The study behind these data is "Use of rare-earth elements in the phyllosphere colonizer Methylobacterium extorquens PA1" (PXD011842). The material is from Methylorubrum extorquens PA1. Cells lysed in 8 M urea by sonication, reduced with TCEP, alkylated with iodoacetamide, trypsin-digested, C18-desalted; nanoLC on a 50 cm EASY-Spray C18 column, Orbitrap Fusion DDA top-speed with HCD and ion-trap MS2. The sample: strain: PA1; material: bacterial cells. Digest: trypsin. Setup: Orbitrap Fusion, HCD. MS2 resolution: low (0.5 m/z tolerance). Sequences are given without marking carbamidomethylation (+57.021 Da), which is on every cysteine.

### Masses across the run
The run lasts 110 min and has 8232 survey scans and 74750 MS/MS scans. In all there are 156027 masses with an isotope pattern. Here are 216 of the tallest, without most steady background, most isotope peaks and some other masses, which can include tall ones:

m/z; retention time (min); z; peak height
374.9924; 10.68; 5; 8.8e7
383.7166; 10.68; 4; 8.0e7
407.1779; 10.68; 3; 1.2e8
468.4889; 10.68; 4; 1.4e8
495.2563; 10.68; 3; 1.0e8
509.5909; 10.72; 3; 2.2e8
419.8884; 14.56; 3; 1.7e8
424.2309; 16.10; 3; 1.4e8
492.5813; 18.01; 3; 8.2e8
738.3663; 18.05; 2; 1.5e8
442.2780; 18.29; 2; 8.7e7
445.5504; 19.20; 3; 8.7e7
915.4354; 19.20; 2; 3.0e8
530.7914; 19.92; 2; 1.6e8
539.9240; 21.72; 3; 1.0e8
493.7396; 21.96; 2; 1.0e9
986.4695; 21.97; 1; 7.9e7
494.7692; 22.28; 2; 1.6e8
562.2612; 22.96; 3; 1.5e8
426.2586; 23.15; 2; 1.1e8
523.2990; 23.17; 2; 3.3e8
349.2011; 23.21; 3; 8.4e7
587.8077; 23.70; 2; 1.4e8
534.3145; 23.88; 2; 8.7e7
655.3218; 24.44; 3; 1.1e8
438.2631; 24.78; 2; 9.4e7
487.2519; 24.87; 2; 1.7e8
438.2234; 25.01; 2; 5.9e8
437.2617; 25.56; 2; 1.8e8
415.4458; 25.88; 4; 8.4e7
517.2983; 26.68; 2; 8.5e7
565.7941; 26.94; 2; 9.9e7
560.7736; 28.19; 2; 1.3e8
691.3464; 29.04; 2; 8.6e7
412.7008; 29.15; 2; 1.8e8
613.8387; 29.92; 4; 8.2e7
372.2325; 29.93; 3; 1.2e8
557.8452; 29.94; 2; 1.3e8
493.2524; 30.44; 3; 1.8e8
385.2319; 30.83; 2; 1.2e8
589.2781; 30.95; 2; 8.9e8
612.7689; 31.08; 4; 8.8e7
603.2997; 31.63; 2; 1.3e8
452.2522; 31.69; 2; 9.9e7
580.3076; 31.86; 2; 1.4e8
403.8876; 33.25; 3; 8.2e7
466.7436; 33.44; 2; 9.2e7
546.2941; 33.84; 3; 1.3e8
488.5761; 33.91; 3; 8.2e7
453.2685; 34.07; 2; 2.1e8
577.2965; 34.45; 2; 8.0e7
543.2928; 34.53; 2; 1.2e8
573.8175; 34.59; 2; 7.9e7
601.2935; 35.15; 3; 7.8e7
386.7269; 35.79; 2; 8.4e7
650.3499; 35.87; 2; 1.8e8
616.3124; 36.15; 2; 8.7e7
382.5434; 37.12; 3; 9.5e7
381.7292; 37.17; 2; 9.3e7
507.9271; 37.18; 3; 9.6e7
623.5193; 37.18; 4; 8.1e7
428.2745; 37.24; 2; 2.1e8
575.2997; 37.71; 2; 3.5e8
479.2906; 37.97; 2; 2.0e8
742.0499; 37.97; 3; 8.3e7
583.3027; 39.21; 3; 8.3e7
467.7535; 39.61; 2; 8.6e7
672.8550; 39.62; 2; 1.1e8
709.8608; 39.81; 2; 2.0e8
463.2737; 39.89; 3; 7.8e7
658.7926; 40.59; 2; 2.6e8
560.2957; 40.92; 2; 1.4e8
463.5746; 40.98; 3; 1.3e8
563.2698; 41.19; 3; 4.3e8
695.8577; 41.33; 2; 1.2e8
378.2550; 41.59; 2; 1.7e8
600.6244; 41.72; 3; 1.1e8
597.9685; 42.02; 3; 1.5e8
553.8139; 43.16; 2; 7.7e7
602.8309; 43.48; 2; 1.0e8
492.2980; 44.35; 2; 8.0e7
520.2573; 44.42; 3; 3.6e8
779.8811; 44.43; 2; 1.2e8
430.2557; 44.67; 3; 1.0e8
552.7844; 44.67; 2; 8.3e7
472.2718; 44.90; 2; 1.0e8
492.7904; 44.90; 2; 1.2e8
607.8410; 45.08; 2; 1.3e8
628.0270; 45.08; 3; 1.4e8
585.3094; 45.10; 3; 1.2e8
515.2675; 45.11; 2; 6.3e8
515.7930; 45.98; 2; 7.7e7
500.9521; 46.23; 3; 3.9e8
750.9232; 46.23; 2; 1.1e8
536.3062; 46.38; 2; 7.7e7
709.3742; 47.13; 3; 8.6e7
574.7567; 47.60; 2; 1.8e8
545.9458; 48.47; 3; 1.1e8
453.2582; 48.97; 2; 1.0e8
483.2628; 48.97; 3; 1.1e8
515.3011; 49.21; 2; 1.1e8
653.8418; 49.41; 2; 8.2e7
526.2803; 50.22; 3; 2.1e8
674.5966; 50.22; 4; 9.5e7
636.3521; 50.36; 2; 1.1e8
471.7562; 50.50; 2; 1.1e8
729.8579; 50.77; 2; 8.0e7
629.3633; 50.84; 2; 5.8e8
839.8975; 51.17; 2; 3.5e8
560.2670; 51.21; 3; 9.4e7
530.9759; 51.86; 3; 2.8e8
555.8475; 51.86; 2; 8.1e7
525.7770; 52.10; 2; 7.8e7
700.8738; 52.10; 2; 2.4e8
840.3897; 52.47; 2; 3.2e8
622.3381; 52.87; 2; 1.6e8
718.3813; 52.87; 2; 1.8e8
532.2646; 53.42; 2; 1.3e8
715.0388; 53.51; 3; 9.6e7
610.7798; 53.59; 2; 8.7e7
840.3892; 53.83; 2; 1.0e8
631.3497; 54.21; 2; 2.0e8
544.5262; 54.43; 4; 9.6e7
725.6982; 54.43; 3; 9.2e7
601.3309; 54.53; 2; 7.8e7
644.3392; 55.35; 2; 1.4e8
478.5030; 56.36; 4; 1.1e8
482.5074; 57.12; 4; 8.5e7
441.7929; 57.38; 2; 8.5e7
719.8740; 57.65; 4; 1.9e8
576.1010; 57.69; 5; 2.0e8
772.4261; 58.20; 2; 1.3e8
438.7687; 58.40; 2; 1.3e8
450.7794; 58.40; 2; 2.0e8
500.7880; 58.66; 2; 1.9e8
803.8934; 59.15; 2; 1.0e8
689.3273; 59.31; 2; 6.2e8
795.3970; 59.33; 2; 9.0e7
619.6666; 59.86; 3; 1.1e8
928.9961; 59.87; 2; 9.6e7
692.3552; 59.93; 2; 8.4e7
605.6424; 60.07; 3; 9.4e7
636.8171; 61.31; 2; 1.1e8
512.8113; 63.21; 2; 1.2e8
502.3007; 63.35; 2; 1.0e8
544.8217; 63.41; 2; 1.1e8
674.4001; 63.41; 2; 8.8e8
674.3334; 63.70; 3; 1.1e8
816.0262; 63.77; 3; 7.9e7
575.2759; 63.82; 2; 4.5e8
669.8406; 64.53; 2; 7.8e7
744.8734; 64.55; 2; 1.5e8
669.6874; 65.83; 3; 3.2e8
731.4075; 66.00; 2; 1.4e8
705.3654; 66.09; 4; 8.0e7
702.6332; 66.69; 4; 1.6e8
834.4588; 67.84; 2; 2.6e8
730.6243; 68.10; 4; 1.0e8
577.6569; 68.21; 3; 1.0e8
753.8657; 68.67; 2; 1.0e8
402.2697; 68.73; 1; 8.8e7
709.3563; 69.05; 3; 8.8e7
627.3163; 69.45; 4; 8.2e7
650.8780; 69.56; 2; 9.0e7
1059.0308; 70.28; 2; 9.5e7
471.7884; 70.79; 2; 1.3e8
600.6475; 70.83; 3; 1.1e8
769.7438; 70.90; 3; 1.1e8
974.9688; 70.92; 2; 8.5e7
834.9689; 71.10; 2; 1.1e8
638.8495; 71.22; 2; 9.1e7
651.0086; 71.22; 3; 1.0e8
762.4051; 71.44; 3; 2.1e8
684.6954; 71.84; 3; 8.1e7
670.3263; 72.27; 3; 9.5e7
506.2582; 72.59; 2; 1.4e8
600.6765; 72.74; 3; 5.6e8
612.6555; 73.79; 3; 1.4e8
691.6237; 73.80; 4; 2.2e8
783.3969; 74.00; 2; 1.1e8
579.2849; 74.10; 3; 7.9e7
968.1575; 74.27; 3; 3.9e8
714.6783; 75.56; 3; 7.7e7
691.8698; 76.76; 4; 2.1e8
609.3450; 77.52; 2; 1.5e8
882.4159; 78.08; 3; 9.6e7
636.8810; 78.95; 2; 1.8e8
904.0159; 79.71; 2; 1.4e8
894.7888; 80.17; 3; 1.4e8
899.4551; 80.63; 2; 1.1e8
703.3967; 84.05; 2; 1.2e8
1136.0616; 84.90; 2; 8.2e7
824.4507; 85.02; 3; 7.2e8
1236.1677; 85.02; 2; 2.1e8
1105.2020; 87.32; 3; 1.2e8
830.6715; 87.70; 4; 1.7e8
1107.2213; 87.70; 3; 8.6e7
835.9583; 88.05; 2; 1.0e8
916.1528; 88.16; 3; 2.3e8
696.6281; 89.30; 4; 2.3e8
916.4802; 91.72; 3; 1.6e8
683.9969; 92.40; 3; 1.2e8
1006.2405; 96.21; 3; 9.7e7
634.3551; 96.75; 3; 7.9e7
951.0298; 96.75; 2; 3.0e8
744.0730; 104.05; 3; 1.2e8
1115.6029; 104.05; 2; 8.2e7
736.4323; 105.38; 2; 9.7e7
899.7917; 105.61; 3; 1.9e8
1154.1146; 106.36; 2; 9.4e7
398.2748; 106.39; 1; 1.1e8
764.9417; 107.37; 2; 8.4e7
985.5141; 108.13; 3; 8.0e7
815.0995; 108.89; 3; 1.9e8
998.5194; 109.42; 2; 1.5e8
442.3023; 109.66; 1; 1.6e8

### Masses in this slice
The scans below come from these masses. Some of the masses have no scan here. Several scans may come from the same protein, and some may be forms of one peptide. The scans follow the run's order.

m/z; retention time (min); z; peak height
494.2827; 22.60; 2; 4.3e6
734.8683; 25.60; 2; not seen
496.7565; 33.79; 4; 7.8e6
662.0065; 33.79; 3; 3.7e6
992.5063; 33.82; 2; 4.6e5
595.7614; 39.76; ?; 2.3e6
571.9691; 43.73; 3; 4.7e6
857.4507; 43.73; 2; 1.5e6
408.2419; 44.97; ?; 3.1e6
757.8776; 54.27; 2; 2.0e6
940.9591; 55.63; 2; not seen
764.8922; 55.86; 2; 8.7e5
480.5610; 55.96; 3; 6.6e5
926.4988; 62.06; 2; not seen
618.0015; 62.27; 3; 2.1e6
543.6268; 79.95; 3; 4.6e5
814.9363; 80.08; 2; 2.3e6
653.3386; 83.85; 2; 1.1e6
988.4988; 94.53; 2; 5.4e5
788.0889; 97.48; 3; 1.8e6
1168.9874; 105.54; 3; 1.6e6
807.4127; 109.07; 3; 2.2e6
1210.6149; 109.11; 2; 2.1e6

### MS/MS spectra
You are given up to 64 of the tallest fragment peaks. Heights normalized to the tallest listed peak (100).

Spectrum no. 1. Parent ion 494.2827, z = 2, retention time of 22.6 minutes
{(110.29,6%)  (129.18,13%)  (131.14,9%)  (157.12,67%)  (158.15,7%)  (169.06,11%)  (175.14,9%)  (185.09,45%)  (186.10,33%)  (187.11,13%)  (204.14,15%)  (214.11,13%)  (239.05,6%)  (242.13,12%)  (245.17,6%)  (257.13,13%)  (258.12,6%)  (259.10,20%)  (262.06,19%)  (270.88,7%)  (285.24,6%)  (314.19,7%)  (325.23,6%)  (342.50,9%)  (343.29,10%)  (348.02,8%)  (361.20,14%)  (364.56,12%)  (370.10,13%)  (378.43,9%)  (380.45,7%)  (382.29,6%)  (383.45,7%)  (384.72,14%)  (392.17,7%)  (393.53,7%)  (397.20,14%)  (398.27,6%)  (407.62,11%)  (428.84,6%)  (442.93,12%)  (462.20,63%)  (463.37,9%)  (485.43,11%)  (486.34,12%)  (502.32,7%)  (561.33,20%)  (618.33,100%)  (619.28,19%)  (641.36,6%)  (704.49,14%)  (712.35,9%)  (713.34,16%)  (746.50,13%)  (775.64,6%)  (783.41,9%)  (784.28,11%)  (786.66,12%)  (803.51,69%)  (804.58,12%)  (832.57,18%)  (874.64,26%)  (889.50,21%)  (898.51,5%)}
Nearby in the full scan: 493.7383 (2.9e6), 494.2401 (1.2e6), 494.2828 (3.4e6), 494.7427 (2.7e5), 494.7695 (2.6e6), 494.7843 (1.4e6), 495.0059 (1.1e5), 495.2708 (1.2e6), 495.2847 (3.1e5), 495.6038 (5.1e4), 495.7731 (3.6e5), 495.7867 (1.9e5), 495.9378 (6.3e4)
Likeliest peptide: LAGQGVTVSR (0.99)
Source protein: Adenylosuccinate synthetase (purA, B7L289, Methylorubrum extorquens)
What each peak is: 618.33 (y6), 803.51 (y8), 157.12 (a2), 462.20 (y4), 185.09 (b2), 874.64 (y9), 561.33 (y5), 262.06 (y2), 619.28 (y6 M+1), 361.20 (y3), 214.11 (a3), 370.10 (b4), 746.50 (y7), 804.58 (y8 M+1), 242.13 (b3), 485.43 (precursor-H2O++), 343.29 (y3-H2O), 463.37 (y4 M+1), 175.14 (y1), 245.17 (y2-NH3)

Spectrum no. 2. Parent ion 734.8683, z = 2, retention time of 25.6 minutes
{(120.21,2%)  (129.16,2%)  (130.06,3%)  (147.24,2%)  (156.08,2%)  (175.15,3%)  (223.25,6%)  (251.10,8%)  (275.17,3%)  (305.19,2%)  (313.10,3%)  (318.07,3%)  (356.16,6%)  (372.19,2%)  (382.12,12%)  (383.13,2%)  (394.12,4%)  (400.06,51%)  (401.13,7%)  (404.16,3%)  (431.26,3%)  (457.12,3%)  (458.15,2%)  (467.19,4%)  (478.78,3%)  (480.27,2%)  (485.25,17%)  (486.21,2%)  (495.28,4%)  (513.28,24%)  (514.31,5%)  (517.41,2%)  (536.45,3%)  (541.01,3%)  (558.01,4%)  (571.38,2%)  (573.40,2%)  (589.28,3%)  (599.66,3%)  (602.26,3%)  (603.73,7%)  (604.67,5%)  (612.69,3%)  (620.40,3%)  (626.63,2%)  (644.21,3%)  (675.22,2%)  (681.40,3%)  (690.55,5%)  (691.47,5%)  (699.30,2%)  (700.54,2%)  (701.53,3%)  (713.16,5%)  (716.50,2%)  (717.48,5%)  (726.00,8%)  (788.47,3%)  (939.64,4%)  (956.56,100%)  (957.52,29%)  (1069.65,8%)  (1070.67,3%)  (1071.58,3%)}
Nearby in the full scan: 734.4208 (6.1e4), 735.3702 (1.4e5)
Likeliest peptide: FDHLPASQAAQQR (0.99)
Source protein: Adenylosuccinate synthetase (purA, B7L289, Methylorubrum extorquens)
What each peak is: 956.56 (y9), 400.06 (b3), 957.52 (y9 M+1), 513.28 (b4), 485.25 (a4 or y4-NH3), 382.12 (b3-H2O), 1069.65 (y10), 401.13 (b3 M+1), 514.31 (b4 M+1), 495.28 (b4-H2O), 788.47 (y7), 175.15 (y1), 431.26 (y3), 478.78 (y9++), 681.40 (b6), 1070.67 (y10 M+1), 573.40 (y5), 383.13 (b3-H2O M+1), 372.19 (a3)

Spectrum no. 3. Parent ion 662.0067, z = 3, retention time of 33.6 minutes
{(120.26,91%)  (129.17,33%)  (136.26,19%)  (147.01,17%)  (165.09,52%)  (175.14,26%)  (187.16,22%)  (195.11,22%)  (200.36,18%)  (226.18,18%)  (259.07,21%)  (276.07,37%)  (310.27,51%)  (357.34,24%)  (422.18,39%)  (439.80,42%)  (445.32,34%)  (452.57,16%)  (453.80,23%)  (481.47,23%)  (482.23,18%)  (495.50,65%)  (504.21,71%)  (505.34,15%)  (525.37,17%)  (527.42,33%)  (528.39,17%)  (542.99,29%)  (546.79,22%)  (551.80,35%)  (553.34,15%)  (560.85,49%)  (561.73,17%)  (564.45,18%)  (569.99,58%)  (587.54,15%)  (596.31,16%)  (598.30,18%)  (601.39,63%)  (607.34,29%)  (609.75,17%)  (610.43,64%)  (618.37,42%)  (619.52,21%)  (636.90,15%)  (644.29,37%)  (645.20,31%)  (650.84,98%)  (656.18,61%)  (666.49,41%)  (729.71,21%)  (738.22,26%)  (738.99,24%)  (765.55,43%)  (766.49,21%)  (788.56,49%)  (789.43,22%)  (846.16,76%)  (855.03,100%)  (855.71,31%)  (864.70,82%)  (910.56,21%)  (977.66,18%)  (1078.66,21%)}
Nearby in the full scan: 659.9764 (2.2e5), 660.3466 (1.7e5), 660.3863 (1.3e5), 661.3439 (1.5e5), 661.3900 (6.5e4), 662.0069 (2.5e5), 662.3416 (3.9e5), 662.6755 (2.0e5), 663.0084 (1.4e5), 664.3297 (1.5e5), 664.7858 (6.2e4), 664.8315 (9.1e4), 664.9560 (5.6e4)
Likeliest peptide: FQGGHNAGHTLVVGEAVYK (0.99)
Source protein: Adenylosuccinate synthetase (purA, B7L289, Methylorubrum extorquens)
What each peak is: 855.03 (y17++), 120.26 (imm(F)), 864.70 (y8), 504.21 (b10++), 495.50 (b10-H2O++), 610.43 (b12++), 656.18 (precursor-H2O+++), 310.27 (y2), 560.85 (b11++), 788.56 (b16++), 765.55 (y7), 666.49 (y6), 527.42 (b5), 129.17 (y1-H2O), 453.80 (b9++), 729.71 (y14++), 766.49 (y7 M+1), 1078.66 (y10), 136.26 (imm(Y)), 977.66 (y9), 636.90 (y12++)

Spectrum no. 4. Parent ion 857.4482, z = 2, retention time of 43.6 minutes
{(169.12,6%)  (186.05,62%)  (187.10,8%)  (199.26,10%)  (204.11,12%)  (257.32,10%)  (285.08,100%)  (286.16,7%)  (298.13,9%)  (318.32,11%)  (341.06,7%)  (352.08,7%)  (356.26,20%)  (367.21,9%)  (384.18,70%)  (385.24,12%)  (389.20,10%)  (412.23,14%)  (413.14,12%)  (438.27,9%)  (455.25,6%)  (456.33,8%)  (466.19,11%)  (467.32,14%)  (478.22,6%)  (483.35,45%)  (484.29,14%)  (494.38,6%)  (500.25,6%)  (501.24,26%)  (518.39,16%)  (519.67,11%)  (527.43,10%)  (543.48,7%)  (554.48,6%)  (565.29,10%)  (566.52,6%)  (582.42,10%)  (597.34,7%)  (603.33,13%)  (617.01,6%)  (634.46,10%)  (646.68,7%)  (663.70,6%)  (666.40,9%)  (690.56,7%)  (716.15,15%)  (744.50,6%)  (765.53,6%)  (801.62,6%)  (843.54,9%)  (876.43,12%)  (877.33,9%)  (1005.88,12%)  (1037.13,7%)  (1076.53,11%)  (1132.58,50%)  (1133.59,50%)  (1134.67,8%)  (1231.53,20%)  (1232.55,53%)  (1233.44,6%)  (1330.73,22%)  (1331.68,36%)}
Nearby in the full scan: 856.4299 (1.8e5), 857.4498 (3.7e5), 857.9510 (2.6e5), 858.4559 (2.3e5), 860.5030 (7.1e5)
Likeliest peptide: ANVVVVGAQWGDEGKGK (0.99)
Source protein: Adenylosuccinate synthetase (purA, B7L289, Methylorubrum extorquens)
What each peak is: 285.08 (b3), 384.18 (b4), 186.05 (b2), 1132.58 (y11), 483.35 (b5), 501.24 (y5-NH3), 1330.73 (y13), 1231.53 (y12), 356.26 (a4), 518.39 (y5), 484.29 (b5 M+1), 876.43 (y8), 385.24 (b4 M+1), 204.11 (y2), 466.19 (b5-NH3), 257.32 (a3), 582.42 (b6), 389.20 (y4), 565.29 (b6-NH3), 367.21 (b4-NH3), 690.56 (y7), 455.25 (a5), 500.25 (y5-H2O), 169.12 (b2-NH3), 554.48 (a6)

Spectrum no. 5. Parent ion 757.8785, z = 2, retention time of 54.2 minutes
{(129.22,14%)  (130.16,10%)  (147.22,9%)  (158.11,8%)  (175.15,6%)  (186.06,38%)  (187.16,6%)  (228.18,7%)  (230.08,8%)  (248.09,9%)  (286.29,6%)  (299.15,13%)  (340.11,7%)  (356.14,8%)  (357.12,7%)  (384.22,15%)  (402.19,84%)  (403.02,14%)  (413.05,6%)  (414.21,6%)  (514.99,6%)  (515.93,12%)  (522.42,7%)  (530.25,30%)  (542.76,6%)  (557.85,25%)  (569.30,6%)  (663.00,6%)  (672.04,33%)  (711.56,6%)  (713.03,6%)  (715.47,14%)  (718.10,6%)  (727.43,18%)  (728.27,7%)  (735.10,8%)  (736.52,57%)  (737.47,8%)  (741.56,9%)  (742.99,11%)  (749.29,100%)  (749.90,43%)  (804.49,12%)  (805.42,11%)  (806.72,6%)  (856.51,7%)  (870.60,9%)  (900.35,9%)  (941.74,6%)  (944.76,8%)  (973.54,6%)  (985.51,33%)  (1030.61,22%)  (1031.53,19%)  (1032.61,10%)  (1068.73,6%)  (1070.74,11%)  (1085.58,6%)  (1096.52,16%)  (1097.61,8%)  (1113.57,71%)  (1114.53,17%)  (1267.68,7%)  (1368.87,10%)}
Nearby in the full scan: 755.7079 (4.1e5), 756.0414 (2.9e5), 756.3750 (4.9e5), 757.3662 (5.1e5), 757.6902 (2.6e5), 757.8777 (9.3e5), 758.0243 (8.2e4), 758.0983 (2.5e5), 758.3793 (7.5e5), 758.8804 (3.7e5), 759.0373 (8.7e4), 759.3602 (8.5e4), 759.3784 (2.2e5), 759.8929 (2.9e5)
Likeliest peptide: [Carbamyl]-ELDALREDGAPGTK (0.85)
Source protein: Adenylosuccinate synthetase (purA, B7L289, Methylorubrum extorquens)
What each peak is: 749.29 (precursor-H2O++), 402.19 (y4), 1113.57 (b10), 672.04 (y13++), 985.51 (b8), 530.25 (y6), 557.85 (y11++), 1114.53 (y11), 1096.52 (y11-H2O or b10-NH3), 384.22 (y4-H2O), 403.02 (y4 M+1), 248.09 (y2), 147.22 (y1), 230.08 (y2-H2O), 1267.68 (b12), 522.42 (y10++), 1085.58 (a10), 286.29 (b2), 663.00 (y13-H2O++)

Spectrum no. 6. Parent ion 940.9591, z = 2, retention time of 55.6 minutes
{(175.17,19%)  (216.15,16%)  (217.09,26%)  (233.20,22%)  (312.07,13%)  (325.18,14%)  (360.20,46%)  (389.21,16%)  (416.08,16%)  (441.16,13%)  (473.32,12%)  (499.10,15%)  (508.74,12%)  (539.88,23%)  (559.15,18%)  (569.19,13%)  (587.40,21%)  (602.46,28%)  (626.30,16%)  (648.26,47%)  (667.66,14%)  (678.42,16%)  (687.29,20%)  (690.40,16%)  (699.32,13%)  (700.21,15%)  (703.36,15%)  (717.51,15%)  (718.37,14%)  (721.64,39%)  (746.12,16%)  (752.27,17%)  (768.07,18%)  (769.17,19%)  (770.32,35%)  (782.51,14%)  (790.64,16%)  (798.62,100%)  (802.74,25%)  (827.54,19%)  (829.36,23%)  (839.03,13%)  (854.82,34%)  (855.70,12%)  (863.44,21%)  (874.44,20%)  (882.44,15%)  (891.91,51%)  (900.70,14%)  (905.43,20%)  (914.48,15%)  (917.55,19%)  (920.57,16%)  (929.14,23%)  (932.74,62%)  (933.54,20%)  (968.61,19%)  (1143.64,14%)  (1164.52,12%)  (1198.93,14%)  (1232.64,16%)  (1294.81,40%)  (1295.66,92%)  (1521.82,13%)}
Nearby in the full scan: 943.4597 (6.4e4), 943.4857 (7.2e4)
Likeliest peptide: VGEGPFPTELHDEIGQR (0.99)
Source protein: Adenylosuccinate synthetase (purA, B7L289, Methylorubrum extorquens)
What each peak is: 798.62 (y14++), 891.91 (y16++), 648.26 (y11++), 360.20 (y3), 1294.81 (y11), 721.64 (y12++), 770.32 (y13++), 854.82 (y7), 602.46 (y5), 587.40 (b6), 175.17 (y1), 914.48 (b9), 717.51 (y6), 325.18 (b4-H2O), 1521.82 (b14), 569.19 (b6-H2O), 1164.52 (b11), 855.70 (y7 M+1), 473.32 (y4)

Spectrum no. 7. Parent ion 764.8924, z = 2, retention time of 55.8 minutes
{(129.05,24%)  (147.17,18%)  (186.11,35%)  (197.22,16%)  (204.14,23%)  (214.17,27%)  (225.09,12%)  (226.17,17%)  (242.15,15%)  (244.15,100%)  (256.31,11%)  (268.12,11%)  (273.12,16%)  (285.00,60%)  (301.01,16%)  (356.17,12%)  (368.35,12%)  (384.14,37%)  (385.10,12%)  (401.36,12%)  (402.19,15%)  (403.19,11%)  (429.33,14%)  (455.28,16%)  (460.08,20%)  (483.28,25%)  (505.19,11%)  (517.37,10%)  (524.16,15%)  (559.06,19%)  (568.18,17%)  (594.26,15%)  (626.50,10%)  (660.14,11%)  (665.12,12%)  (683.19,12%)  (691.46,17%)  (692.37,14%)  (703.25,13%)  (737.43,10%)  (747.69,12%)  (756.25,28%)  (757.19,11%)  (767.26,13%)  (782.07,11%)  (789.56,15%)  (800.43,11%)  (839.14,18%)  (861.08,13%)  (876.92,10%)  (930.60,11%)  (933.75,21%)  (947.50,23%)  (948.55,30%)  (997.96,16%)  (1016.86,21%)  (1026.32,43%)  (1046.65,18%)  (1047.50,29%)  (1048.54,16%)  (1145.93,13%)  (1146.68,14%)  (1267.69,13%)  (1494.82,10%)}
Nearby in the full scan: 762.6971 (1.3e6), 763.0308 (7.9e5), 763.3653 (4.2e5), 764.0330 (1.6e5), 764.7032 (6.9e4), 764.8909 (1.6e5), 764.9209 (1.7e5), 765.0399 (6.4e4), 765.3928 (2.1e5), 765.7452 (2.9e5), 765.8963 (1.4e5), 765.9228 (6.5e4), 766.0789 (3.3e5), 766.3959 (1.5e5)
Compared with scan 4, this peptide measures about 185.11 Da lighter. The peaks in common include that scan's b2, b3, b4, b5 and y2. Shifted by that mass: that scan's y7 to 505.19 (y5 here), y8 to 691.46 (y6 here), y11 to 947.50 (y9 here), y12 to 1046.65 (y10 here).
Likeliest peptide: ANVVVVGAQWGDEGK (0.99)
Source protein: Adenylosuccinate synthetase (purA, B7L289, Methylorubrum extorquens)
What each peak is: 285.00 (b3), 384.14 (b4), 186.11 (b2), 483.28 (b5), 129.05 (y1-H2O), 204.14 (y2), 947.50 (y9), 1046.65 (y10), 147.17 (y1), 691.46 (y6), 455.28 (a5), 385.10 (b4 M+1), 356.17 (a4), 505.19 (y5), 268.12 (b3-NH3)

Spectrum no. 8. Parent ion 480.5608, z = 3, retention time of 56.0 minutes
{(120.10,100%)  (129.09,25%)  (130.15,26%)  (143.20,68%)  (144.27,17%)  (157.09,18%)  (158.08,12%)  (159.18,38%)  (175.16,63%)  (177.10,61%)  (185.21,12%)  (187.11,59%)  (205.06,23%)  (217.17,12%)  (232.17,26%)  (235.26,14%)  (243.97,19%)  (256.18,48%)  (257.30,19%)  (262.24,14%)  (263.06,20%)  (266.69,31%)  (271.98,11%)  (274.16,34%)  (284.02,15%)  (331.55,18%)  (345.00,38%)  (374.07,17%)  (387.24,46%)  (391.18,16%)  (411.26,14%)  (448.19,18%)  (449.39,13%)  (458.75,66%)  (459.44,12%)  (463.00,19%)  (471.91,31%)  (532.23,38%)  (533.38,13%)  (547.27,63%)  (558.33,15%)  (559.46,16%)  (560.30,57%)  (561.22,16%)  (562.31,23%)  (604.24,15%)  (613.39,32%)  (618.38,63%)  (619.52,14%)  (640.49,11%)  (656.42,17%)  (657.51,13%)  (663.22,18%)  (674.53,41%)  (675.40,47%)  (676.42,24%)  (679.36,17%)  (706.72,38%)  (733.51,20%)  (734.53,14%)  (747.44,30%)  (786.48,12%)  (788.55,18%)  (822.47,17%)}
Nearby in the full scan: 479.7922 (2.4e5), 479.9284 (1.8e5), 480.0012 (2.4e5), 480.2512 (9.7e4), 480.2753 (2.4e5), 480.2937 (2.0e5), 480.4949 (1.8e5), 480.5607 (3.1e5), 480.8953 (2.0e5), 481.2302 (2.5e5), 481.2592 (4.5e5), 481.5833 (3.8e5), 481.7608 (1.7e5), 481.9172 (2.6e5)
Likeliest peptide: RCGWFDACLVR (0.99)
Source protein: Adenylosuccinate synthetase (purA, B7L289, Methylorubrum extorquens)
What each peak is: 120.10 (imm(F)), 175.16 (y1), 547.27 (y4), 618.38 (y5), 560.30 (b4), 256.18 (y2-H2O), 387.24 (y3), 159.18 (imm(W)), 274.16 (y2), 129.09 (a1), 562.31 (y9++), 733.51 (y6), 157.09 (y1-H2O), 374.07 (b3), 822.47 (b6), 561.22 (b4 M+1), 619.52 (y5 M+1)

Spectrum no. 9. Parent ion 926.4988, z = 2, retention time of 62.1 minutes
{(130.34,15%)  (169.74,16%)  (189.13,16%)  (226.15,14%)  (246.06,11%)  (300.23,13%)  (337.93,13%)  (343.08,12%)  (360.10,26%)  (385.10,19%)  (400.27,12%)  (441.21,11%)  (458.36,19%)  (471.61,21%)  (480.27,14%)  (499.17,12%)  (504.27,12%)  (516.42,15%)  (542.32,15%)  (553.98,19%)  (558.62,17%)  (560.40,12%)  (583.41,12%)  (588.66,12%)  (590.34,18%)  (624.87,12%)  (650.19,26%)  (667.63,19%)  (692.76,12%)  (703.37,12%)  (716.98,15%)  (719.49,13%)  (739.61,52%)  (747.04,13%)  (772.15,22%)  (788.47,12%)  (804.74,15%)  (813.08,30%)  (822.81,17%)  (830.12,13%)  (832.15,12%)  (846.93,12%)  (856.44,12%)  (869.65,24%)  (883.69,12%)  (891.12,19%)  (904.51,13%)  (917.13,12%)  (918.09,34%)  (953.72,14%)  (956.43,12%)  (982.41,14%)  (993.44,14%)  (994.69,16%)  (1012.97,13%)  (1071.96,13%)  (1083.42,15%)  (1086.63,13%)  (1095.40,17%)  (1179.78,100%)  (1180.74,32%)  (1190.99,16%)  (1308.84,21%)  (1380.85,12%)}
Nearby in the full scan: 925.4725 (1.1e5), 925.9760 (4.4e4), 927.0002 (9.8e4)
Likeliest peptide: LMDLAEPETLPPKIER (0.90)
Source protein: Adenylosuccinate synthetase (purA, B7L289, Methylorubrum extorquens)
What each peak is: 1179.78 (y10), 739.61 (y6), 1180.74 (y10 M+1), 360.10 (b3), 1308.84 (y11), 516.42 (a5), 804.74 (y14++), 953.72 (y8), 982.41 (b9-H2O), 747.04 (y13++), 400.27 (y3-NH3)

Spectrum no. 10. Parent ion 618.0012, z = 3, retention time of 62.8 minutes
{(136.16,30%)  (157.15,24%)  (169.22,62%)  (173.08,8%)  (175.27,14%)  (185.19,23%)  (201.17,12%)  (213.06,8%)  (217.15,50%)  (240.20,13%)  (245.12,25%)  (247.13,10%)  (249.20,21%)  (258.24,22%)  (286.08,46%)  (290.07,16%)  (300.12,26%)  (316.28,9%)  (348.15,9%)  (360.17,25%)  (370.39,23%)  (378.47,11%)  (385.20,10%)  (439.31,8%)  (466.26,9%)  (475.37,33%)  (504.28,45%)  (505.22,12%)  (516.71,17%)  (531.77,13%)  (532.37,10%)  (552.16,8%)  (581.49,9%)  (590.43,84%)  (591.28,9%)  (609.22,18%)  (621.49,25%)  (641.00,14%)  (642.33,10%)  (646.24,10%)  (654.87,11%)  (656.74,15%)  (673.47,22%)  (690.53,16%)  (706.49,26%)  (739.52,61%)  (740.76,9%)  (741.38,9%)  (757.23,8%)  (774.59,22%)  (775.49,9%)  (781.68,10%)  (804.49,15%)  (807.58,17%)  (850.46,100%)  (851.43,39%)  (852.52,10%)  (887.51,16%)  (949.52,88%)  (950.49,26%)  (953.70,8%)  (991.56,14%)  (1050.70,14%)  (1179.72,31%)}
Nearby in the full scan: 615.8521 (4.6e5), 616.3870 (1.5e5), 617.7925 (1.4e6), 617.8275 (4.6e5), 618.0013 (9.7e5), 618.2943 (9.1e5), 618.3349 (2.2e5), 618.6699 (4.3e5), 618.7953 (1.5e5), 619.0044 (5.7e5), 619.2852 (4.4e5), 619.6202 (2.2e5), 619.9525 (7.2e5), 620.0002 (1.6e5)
The same neutral mass as scan 9, at another charge. Recurring here: that scan's b3, y6, y8, y10 and y14++.
Likeliest peptide: LMDLAEPETLPPKIER (0.99)
Source protein: Adenylosuccinate synthetase (purA, B7L289, Methylorubrum extorquens)
What each peak is: 590.43 (y10++), 739.52 (y6), 217.15 (a2), 1179.72 (y10), 360.17 (b3), 245.12 (b2), 157.15 (y1-H2O), 370.39 (y6++), 673.47 (b6), 690.53 (y12++), 804.49 (y14++), 175.27 (y1), 642.33 (y5), 581.49 (y10-H2O++), 953.70 (y8)

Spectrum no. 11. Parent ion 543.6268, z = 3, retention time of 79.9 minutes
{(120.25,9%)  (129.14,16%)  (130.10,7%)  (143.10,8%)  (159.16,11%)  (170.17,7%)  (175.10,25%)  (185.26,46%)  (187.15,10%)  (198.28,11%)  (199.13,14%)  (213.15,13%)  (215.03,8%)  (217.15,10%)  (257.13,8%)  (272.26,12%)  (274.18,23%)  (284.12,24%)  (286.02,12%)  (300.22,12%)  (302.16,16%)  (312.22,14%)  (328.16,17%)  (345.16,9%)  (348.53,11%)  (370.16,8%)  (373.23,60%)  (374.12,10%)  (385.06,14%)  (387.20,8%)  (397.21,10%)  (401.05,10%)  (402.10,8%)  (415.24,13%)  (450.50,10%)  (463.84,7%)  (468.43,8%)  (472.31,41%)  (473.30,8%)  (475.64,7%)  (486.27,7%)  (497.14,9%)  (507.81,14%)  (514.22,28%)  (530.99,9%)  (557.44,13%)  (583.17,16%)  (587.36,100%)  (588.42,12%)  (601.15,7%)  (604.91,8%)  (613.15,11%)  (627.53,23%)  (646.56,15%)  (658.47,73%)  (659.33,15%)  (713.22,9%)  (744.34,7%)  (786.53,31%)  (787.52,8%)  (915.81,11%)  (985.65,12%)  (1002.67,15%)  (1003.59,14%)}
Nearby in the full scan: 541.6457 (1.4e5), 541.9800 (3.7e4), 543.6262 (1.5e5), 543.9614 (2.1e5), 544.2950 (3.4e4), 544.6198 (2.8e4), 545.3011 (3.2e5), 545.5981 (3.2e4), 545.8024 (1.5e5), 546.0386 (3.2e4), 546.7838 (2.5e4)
Likeliest peptide: IVDWLSEQADVVVR (0.99)
Source protein: Adenylosuccinate synthetase (purA, B7L289, Methylorubrum extorquens)
What each peak is: 587.36 (y5), 658.47 (y6), 373.23 (y3), 185.26 (a2), 472.31 (y4), 786.53 (y7), 514.22 (b4), 175.10 (y1), 274.18 (y2), 328.16 (b3), 659.33 (y6 M+1), 213.15 (b2), 588.42 (y5 M+1), 300.22 (a3), 159.16 (imm(W)), 187.15 (y3++), 374.12 (y3 M+1), 787.52 (y7 M+1), 473.30 (y4 M+1), 257.13 (y2-NH3)

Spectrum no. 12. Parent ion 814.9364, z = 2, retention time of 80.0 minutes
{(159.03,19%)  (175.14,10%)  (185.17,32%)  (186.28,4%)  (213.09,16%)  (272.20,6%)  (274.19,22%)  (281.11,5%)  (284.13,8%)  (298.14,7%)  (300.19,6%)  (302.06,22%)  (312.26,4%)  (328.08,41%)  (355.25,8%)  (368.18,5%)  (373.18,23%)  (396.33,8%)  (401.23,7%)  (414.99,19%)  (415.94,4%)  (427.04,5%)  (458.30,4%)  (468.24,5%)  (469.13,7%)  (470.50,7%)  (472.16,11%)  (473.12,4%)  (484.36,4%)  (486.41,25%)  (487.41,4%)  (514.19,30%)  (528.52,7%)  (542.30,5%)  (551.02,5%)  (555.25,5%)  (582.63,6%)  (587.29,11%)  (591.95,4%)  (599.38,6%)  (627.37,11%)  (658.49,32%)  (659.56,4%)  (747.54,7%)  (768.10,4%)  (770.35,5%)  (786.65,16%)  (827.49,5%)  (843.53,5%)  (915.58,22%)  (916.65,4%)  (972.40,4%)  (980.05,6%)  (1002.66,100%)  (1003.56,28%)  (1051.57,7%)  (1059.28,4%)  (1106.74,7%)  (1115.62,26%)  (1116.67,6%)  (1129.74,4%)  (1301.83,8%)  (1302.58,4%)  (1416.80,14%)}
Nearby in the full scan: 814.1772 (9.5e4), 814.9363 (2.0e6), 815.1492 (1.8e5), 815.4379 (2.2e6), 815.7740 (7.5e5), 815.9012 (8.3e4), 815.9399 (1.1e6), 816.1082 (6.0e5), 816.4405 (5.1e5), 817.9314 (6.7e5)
The same neutral mass as scan 11, at another charge and at about the same time. Recurring here: scan 11's b4, y1, y2, y3, y4, y5, y6 and y7.
Likeliest peptide: IVDWLSEQADVVVR (0.99)
Source protein: Adenylosuccinate synthetase (purA, B7L289, Methylorubrum extorquens)
What each peak is: 1002.66 (y9), 328.08 (b3), 658.49 (y6), 185.17 (a2), 514.19 (b4), 1003.56 (y9 M+1), 1115.62 (y10), 486.41 (a4), 373.18 (y3), 274.19 (y2), 915.58 (y8), 159.03 (imm(W)), 786.65 (y7), 213.09 (b2), 1416.80 (y12), 472.16 (y4), 587.29 (y5), 627.37 (b5), 175.14 (y1), 1301.83 (y11), 355.25 (y3-H2O), 300.19 (a3), 1116.67 (y10 M+1), 599.38 (a5), 843.53 (b7), 916.65 (y8 M+1), 458.30 (y8++), 473.12 (y4 M+1), 659.56 (y6 M+1)

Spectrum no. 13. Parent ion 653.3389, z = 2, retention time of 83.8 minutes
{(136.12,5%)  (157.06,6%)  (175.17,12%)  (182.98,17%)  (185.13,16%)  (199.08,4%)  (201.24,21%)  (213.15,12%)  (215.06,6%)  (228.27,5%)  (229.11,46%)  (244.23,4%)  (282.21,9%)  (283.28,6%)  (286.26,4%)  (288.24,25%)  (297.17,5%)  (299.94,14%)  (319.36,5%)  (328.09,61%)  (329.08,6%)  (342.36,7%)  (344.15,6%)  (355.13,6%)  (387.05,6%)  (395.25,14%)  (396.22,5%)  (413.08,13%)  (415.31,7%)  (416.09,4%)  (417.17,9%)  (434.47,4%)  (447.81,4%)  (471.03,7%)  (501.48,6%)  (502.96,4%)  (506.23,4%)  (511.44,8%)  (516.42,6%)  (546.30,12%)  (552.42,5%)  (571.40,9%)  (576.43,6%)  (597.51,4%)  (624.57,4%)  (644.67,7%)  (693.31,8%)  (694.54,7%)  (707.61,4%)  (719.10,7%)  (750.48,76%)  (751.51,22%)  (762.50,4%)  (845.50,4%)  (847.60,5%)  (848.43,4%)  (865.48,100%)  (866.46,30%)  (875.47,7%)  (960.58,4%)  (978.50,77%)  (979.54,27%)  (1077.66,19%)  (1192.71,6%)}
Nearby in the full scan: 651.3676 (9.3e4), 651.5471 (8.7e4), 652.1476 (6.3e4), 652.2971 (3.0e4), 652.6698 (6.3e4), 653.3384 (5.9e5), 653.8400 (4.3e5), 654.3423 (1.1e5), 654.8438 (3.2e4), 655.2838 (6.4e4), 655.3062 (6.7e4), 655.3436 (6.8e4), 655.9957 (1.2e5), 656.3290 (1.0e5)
Likeliest peptide: LDVLDGFEEIR (0.99)
Source protein: a variant or close relative of Adenylosuccinate synthetase (purA, B7L289, Methylorubrum extorquens)
What each peak is: 865.48 (y7), 978.50 (y8), 750.48 (y6), 328.09 (b3), 229.11 (b2), 866.46 (y7 M+1), 979.54 (y8 M+1), 288.24 (y2), 751.51 (y6 M+1), 201.24 (a2), 1077.66 (y9), 175.17 (y1), 546.30 (y4), 417.17 (y3), 693.31 (y5), 1192.71 (y10), 157.06 (y1-H2O), 960.58 (y8-H2O)

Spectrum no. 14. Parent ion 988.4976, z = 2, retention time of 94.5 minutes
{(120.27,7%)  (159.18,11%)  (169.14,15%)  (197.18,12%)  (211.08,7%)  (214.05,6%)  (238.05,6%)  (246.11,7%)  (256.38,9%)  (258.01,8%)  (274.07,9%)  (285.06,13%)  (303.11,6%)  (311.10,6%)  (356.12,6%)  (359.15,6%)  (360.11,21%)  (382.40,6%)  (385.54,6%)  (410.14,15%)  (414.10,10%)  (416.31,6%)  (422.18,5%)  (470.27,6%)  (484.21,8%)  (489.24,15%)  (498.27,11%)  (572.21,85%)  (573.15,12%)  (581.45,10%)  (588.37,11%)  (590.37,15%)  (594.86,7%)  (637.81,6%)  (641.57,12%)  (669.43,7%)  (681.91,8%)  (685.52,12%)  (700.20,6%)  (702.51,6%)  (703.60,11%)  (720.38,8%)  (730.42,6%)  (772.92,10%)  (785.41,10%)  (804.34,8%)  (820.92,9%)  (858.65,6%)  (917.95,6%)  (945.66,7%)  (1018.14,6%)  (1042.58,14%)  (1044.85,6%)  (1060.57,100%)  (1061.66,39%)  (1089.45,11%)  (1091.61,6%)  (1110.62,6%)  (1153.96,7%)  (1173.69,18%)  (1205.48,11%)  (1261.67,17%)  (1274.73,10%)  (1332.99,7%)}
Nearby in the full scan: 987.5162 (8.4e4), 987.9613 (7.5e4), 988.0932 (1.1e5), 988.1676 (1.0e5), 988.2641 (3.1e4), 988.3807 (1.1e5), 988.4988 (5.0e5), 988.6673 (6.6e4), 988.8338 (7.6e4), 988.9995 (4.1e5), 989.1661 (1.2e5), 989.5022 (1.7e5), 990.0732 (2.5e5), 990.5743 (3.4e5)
Likeliest peptide: [Carbamyl]-AVPVYETIPGWSGTTAGAR (0.85)
Source protein: Adenylosuccinate synthetase (purA, B7L289, Methylorubrum extorquens)
What each peak is: 1060.57 (y11), 1061.66 (y11 M+1), 1173.69 (y12), 410.14 (b4), 1042.58 (y11-H2O or a10), 197.18 (b2-NH3), 159.18 (imm(W)), 1274.73 (y13), 785.41 (b7-H2O), 720.38 (y8), 246.11 (y2), 637.81 (y13++), 214.05 (b2), 382.40 (a4), 303.11 (y3), 311.10 (b3)

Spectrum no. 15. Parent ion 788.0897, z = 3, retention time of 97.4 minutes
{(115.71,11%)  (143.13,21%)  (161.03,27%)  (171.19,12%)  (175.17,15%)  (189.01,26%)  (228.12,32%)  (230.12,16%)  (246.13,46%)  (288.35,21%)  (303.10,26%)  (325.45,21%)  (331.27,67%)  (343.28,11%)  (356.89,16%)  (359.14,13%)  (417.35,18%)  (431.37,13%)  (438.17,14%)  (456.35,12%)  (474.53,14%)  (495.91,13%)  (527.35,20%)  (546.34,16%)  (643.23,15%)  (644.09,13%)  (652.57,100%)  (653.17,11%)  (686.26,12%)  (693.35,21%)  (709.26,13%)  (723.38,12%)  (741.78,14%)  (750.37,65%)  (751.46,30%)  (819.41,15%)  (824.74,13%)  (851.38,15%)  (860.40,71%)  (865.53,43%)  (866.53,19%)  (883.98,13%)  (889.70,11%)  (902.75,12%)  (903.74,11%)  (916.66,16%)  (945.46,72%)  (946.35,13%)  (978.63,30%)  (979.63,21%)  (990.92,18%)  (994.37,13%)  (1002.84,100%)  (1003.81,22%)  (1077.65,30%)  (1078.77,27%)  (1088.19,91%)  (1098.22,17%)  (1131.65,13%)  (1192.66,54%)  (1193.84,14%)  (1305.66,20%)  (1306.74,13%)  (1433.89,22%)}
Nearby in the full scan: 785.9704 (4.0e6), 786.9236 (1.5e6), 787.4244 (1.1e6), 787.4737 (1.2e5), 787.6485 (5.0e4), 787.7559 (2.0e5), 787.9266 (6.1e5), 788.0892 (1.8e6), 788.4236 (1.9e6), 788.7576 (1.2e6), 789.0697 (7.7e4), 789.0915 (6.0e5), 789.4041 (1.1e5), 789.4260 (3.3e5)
Compared with scan 13, the neutral mass is about 1056.58 Da heavier. Shared peaks include that scan's y3, y4, y5, y6, y7, y8, y9 and y10.
Likeliest peptide: TSGIDGIALTKLDVLDGFEEIR (0.99)
Source protein: a variant or close relative of Adenylosuccinate synthetase (purA, B7L289, Methylorubrum extorquens)
What each peak is: 1002.84 (y18++), 945.46 (y17++), 860.40 (y15++), 331.27 (a4), 750.37 (y6), 1192.66 (y10), 246.13 (b3), 865.53 (y7), 228.12 (b3-H2O), 1077.65 (y9), 978.63 (y8), 751.46 (y6 M+1), 161.03 (a2), 189.01 (b2), 1433.89 (y12), 288.35 (y2), 979.63 (y8 M+1), 693.35 (y5), 1305.66 (y11), 866.53 (y7 M+1), 417.35 (y3), 546.34 (y4), 916.66 (y16++), 175.17 (y1), 1193.84 (y10 M+1), 824.74 (y14++), 1306.74 (y11 M+1), 359.14 (b4), 456.35 (b5-H2O), 171.19 (b2-H2O)

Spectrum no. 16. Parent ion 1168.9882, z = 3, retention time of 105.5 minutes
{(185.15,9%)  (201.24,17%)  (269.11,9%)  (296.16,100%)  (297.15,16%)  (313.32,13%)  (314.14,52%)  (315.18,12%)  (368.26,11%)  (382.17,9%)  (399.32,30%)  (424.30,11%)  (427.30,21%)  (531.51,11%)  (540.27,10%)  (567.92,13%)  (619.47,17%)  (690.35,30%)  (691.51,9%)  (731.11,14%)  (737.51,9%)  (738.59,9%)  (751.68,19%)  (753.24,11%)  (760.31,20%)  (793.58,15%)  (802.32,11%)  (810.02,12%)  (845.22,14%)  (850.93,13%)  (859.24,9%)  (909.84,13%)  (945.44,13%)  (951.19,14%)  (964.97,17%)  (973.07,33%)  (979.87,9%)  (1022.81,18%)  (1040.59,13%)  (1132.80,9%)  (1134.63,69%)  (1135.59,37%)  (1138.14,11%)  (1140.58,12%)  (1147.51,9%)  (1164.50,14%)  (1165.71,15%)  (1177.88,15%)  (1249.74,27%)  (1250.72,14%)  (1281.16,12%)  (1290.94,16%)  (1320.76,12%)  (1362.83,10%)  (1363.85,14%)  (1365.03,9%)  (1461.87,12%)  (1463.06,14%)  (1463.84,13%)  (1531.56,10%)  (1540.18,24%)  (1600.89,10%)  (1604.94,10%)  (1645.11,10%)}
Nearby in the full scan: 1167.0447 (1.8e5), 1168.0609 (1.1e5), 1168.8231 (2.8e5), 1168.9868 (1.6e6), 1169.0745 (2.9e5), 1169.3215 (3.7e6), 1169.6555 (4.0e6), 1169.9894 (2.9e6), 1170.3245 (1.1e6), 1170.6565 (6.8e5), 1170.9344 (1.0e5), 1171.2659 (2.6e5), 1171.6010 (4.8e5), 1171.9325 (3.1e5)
Likeliest peptide: LSLLPSGVVRPNTLGVIGNGVVLDPYALASEIDR (0.90)
Source protein: Adenylosuccinate synthetase (purA, B7L289, Methylorubrum extorquens)
What each peak is: 296.16 (b3-H2O), 1134.63 (y10), 314.14 (b3), 1135.59 (y10 M+1), 973.07 (b20++), 690.35 (y6), 399.32 (a4), 1249.74 (y11), 1540.18 (y30++), 427.30 (b4), 1022.81 (b21++ or b10), 619.47 (y5), 201.24 (b2), 1250.72 (y11 M+1), 567.92 (y10++), 1461.87 (y13), 753.24 (b15++), 1362.83 (y12), 1600.89 (y15-NH3), 859.24 (b17++), 691.51 (y6 M+1)

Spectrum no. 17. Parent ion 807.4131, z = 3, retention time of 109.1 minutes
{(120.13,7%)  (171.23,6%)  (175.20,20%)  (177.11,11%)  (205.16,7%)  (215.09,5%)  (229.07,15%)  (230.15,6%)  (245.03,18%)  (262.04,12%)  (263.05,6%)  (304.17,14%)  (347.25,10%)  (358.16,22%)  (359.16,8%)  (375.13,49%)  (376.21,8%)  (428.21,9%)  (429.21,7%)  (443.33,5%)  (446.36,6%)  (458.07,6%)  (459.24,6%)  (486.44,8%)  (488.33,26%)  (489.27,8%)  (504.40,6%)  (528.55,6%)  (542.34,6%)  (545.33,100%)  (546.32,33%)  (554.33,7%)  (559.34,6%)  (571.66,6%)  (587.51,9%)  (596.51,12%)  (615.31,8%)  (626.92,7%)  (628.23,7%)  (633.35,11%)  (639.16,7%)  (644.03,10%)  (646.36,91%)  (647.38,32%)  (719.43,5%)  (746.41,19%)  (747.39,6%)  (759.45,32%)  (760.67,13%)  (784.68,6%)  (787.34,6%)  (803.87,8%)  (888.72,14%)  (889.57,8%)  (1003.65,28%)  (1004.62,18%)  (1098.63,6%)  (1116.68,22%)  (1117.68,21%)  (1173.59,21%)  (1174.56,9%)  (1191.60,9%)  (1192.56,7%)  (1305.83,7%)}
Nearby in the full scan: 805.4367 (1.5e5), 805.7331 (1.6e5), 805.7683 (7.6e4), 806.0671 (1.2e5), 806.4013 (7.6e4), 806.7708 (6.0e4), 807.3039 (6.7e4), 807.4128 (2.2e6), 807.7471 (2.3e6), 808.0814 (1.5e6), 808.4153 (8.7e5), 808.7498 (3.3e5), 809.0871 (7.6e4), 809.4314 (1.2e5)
Likeliest peptide: GFGLEEISEQTILDELTGIAER (0.99)
Source protein: Adenylosuccinate synthetase (purA, B7L289, Methylorubrum extorquens)
What each peak is: 545.33 (y5), 646.36 (y6), 375.13 (y3 or b4), 546.32 (y5 M+1), 759.45 (y7), 647.38 (y6 M+1), 1003.65 (y9), 488.33 (y4), 358.16 (y3-NH3 or b4-NH3), 1116.68 (y10), 175.20 (y1), 746.41 (b7), 1004.62 (y9 M+1), 304.17 (y2), 596.51 (b11++), 262.04 (b3), 177.11 (a2), 633.35 (b6), 644.03 (b12-H2O++), 347.25 (a4), 587.51 (b11-H2O++), 1191.60 (b11), 489.27 (y4 M+1), 1192.56 (b11 M+1), 120.13 (imm(F)), 205.16 (b2), 504.40 (b5), 747.39 (b7 M+1), 1098.63 (y10-H2O)

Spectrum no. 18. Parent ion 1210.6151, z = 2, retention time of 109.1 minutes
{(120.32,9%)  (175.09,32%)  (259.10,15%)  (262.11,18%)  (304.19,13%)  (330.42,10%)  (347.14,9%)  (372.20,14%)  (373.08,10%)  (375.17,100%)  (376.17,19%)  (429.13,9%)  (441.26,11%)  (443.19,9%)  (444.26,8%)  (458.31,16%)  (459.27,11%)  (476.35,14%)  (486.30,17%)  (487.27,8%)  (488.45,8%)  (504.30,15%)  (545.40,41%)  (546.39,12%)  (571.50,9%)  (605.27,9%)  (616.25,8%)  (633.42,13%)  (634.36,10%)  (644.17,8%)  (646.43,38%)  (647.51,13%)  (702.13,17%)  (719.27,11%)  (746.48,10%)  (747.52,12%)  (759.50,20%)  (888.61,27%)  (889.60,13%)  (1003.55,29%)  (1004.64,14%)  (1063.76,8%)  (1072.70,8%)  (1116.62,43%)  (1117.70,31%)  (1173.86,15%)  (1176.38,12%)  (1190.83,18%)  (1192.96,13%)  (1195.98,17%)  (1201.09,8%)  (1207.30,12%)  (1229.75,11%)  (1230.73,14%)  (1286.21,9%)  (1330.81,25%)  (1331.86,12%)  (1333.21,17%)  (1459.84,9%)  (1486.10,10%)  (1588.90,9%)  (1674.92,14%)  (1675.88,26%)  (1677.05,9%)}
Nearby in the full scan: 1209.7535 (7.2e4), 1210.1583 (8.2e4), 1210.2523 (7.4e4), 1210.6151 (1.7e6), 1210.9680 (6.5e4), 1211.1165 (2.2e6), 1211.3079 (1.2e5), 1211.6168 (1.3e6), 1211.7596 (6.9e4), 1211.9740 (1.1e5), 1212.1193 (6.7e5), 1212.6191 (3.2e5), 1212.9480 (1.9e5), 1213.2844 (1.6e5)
The same neutral mass as scan 17, at another charge and at about the same time. Shared peaks include scan 17's b7, y1, y2, y5, y6, y7, y9 and y10.
Likeliest peptide: GFGLEEISEQTILDELTGIAER (0.99)
Source protein: Adenylosuccinate synthetase (purA, B7L289, Methylorubrum extorquens)
What each peak is: 375.17 (y3 or b4), 1116.62 (y10), 545.40 (y5), 646.43 (y6), 175.09 (y1), 1117.70 (y10 M+1), 1003.55 (y9), 888.61 (y8), 1330.81 (y12), 759.50 (y7), 262.11 (b3), 486.30 (b5-H2O), 504.30 (b5), 1004.64 (y9 M+1), 1674.92 (y15), 476.35 (a5), 889.60 (y8 M+1), 647.51 (y6 M+1), 633.42 (b6), 304.19 (y2), 546.39 (y5 M+1), 1331.86 (y12 M+1), 1229.75 (y11), 746.48 (b7), 605.27 (a6), 1072.70 (b10-H2O), 616.25 (b6-NH3)

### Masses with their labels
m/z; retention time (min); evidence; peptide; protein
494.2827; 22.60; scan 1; LAGQGVTVSR; purA
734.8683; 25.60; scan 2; FDHLPASQAAQQR; purA
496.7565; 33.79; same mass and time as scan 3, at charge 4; FQGGHNAGHTLVVGEAVYK; purA
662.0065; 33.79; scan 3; FQGGHNAGHTLVVGEAVYK; purA
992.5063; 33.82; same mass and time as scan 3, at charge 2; FQGGHNAGHTLVVGEAVYK; purA
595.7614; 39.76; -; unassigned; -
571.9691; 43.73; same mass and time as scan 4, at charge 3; ANVVVVGAQWGDEGKGK; purA
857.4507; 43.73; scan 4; ANVVVVGAQWGDEGKGK; purA
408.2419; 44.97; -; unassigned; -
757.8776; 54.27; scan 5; [Carbamyl]-ELDALREDGAPGTK; purA
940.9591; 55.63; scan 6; VGEGPFPTELHDEIGQR; purA
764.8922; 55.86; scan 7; ANVVVVGAQWGDEGK; purA
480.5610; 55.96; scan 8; RCGWFDACLVR; purA
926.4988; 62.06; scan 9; LMDLAEPETLPPKIER; purA
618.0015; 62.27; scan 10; LMDLAEPETLPPKIER; purA
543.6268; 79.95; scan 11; IVDWLSEQADVVVR; purA
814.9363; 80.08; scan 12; IVDWLSEQADVVVR; purA
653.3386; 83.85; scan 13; LDVLDGFEEIR; a variant or close relative of purA
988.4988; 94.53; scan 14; [Carbamyl]-AVPVYETIPGWSGTTAGAR; purA
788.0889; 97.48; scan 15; TSGIDGIALTKLDVLDGFEEIR; a variant or close relative of purA
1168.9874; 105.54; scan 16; LSLLPSGVVRPNTLGVIGNGVVLDPYALASEIDR; purA
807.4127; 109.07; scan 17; GFGLEEISEQTILDELTGIAER; purA
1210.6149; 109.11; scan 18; GFGLEEISEQTILDELTGIAER; purA

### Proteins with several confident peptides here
- Scans 1, 2, 3, 4, 5, 6, 7, 8, 9, 10, 11, 12, 13, 14, 15, 16, 17 and 18: 15 peptides of Adenylosuccinate synthetase (purA, B7L289, Methylorubrum extorquens) or of its close relatives.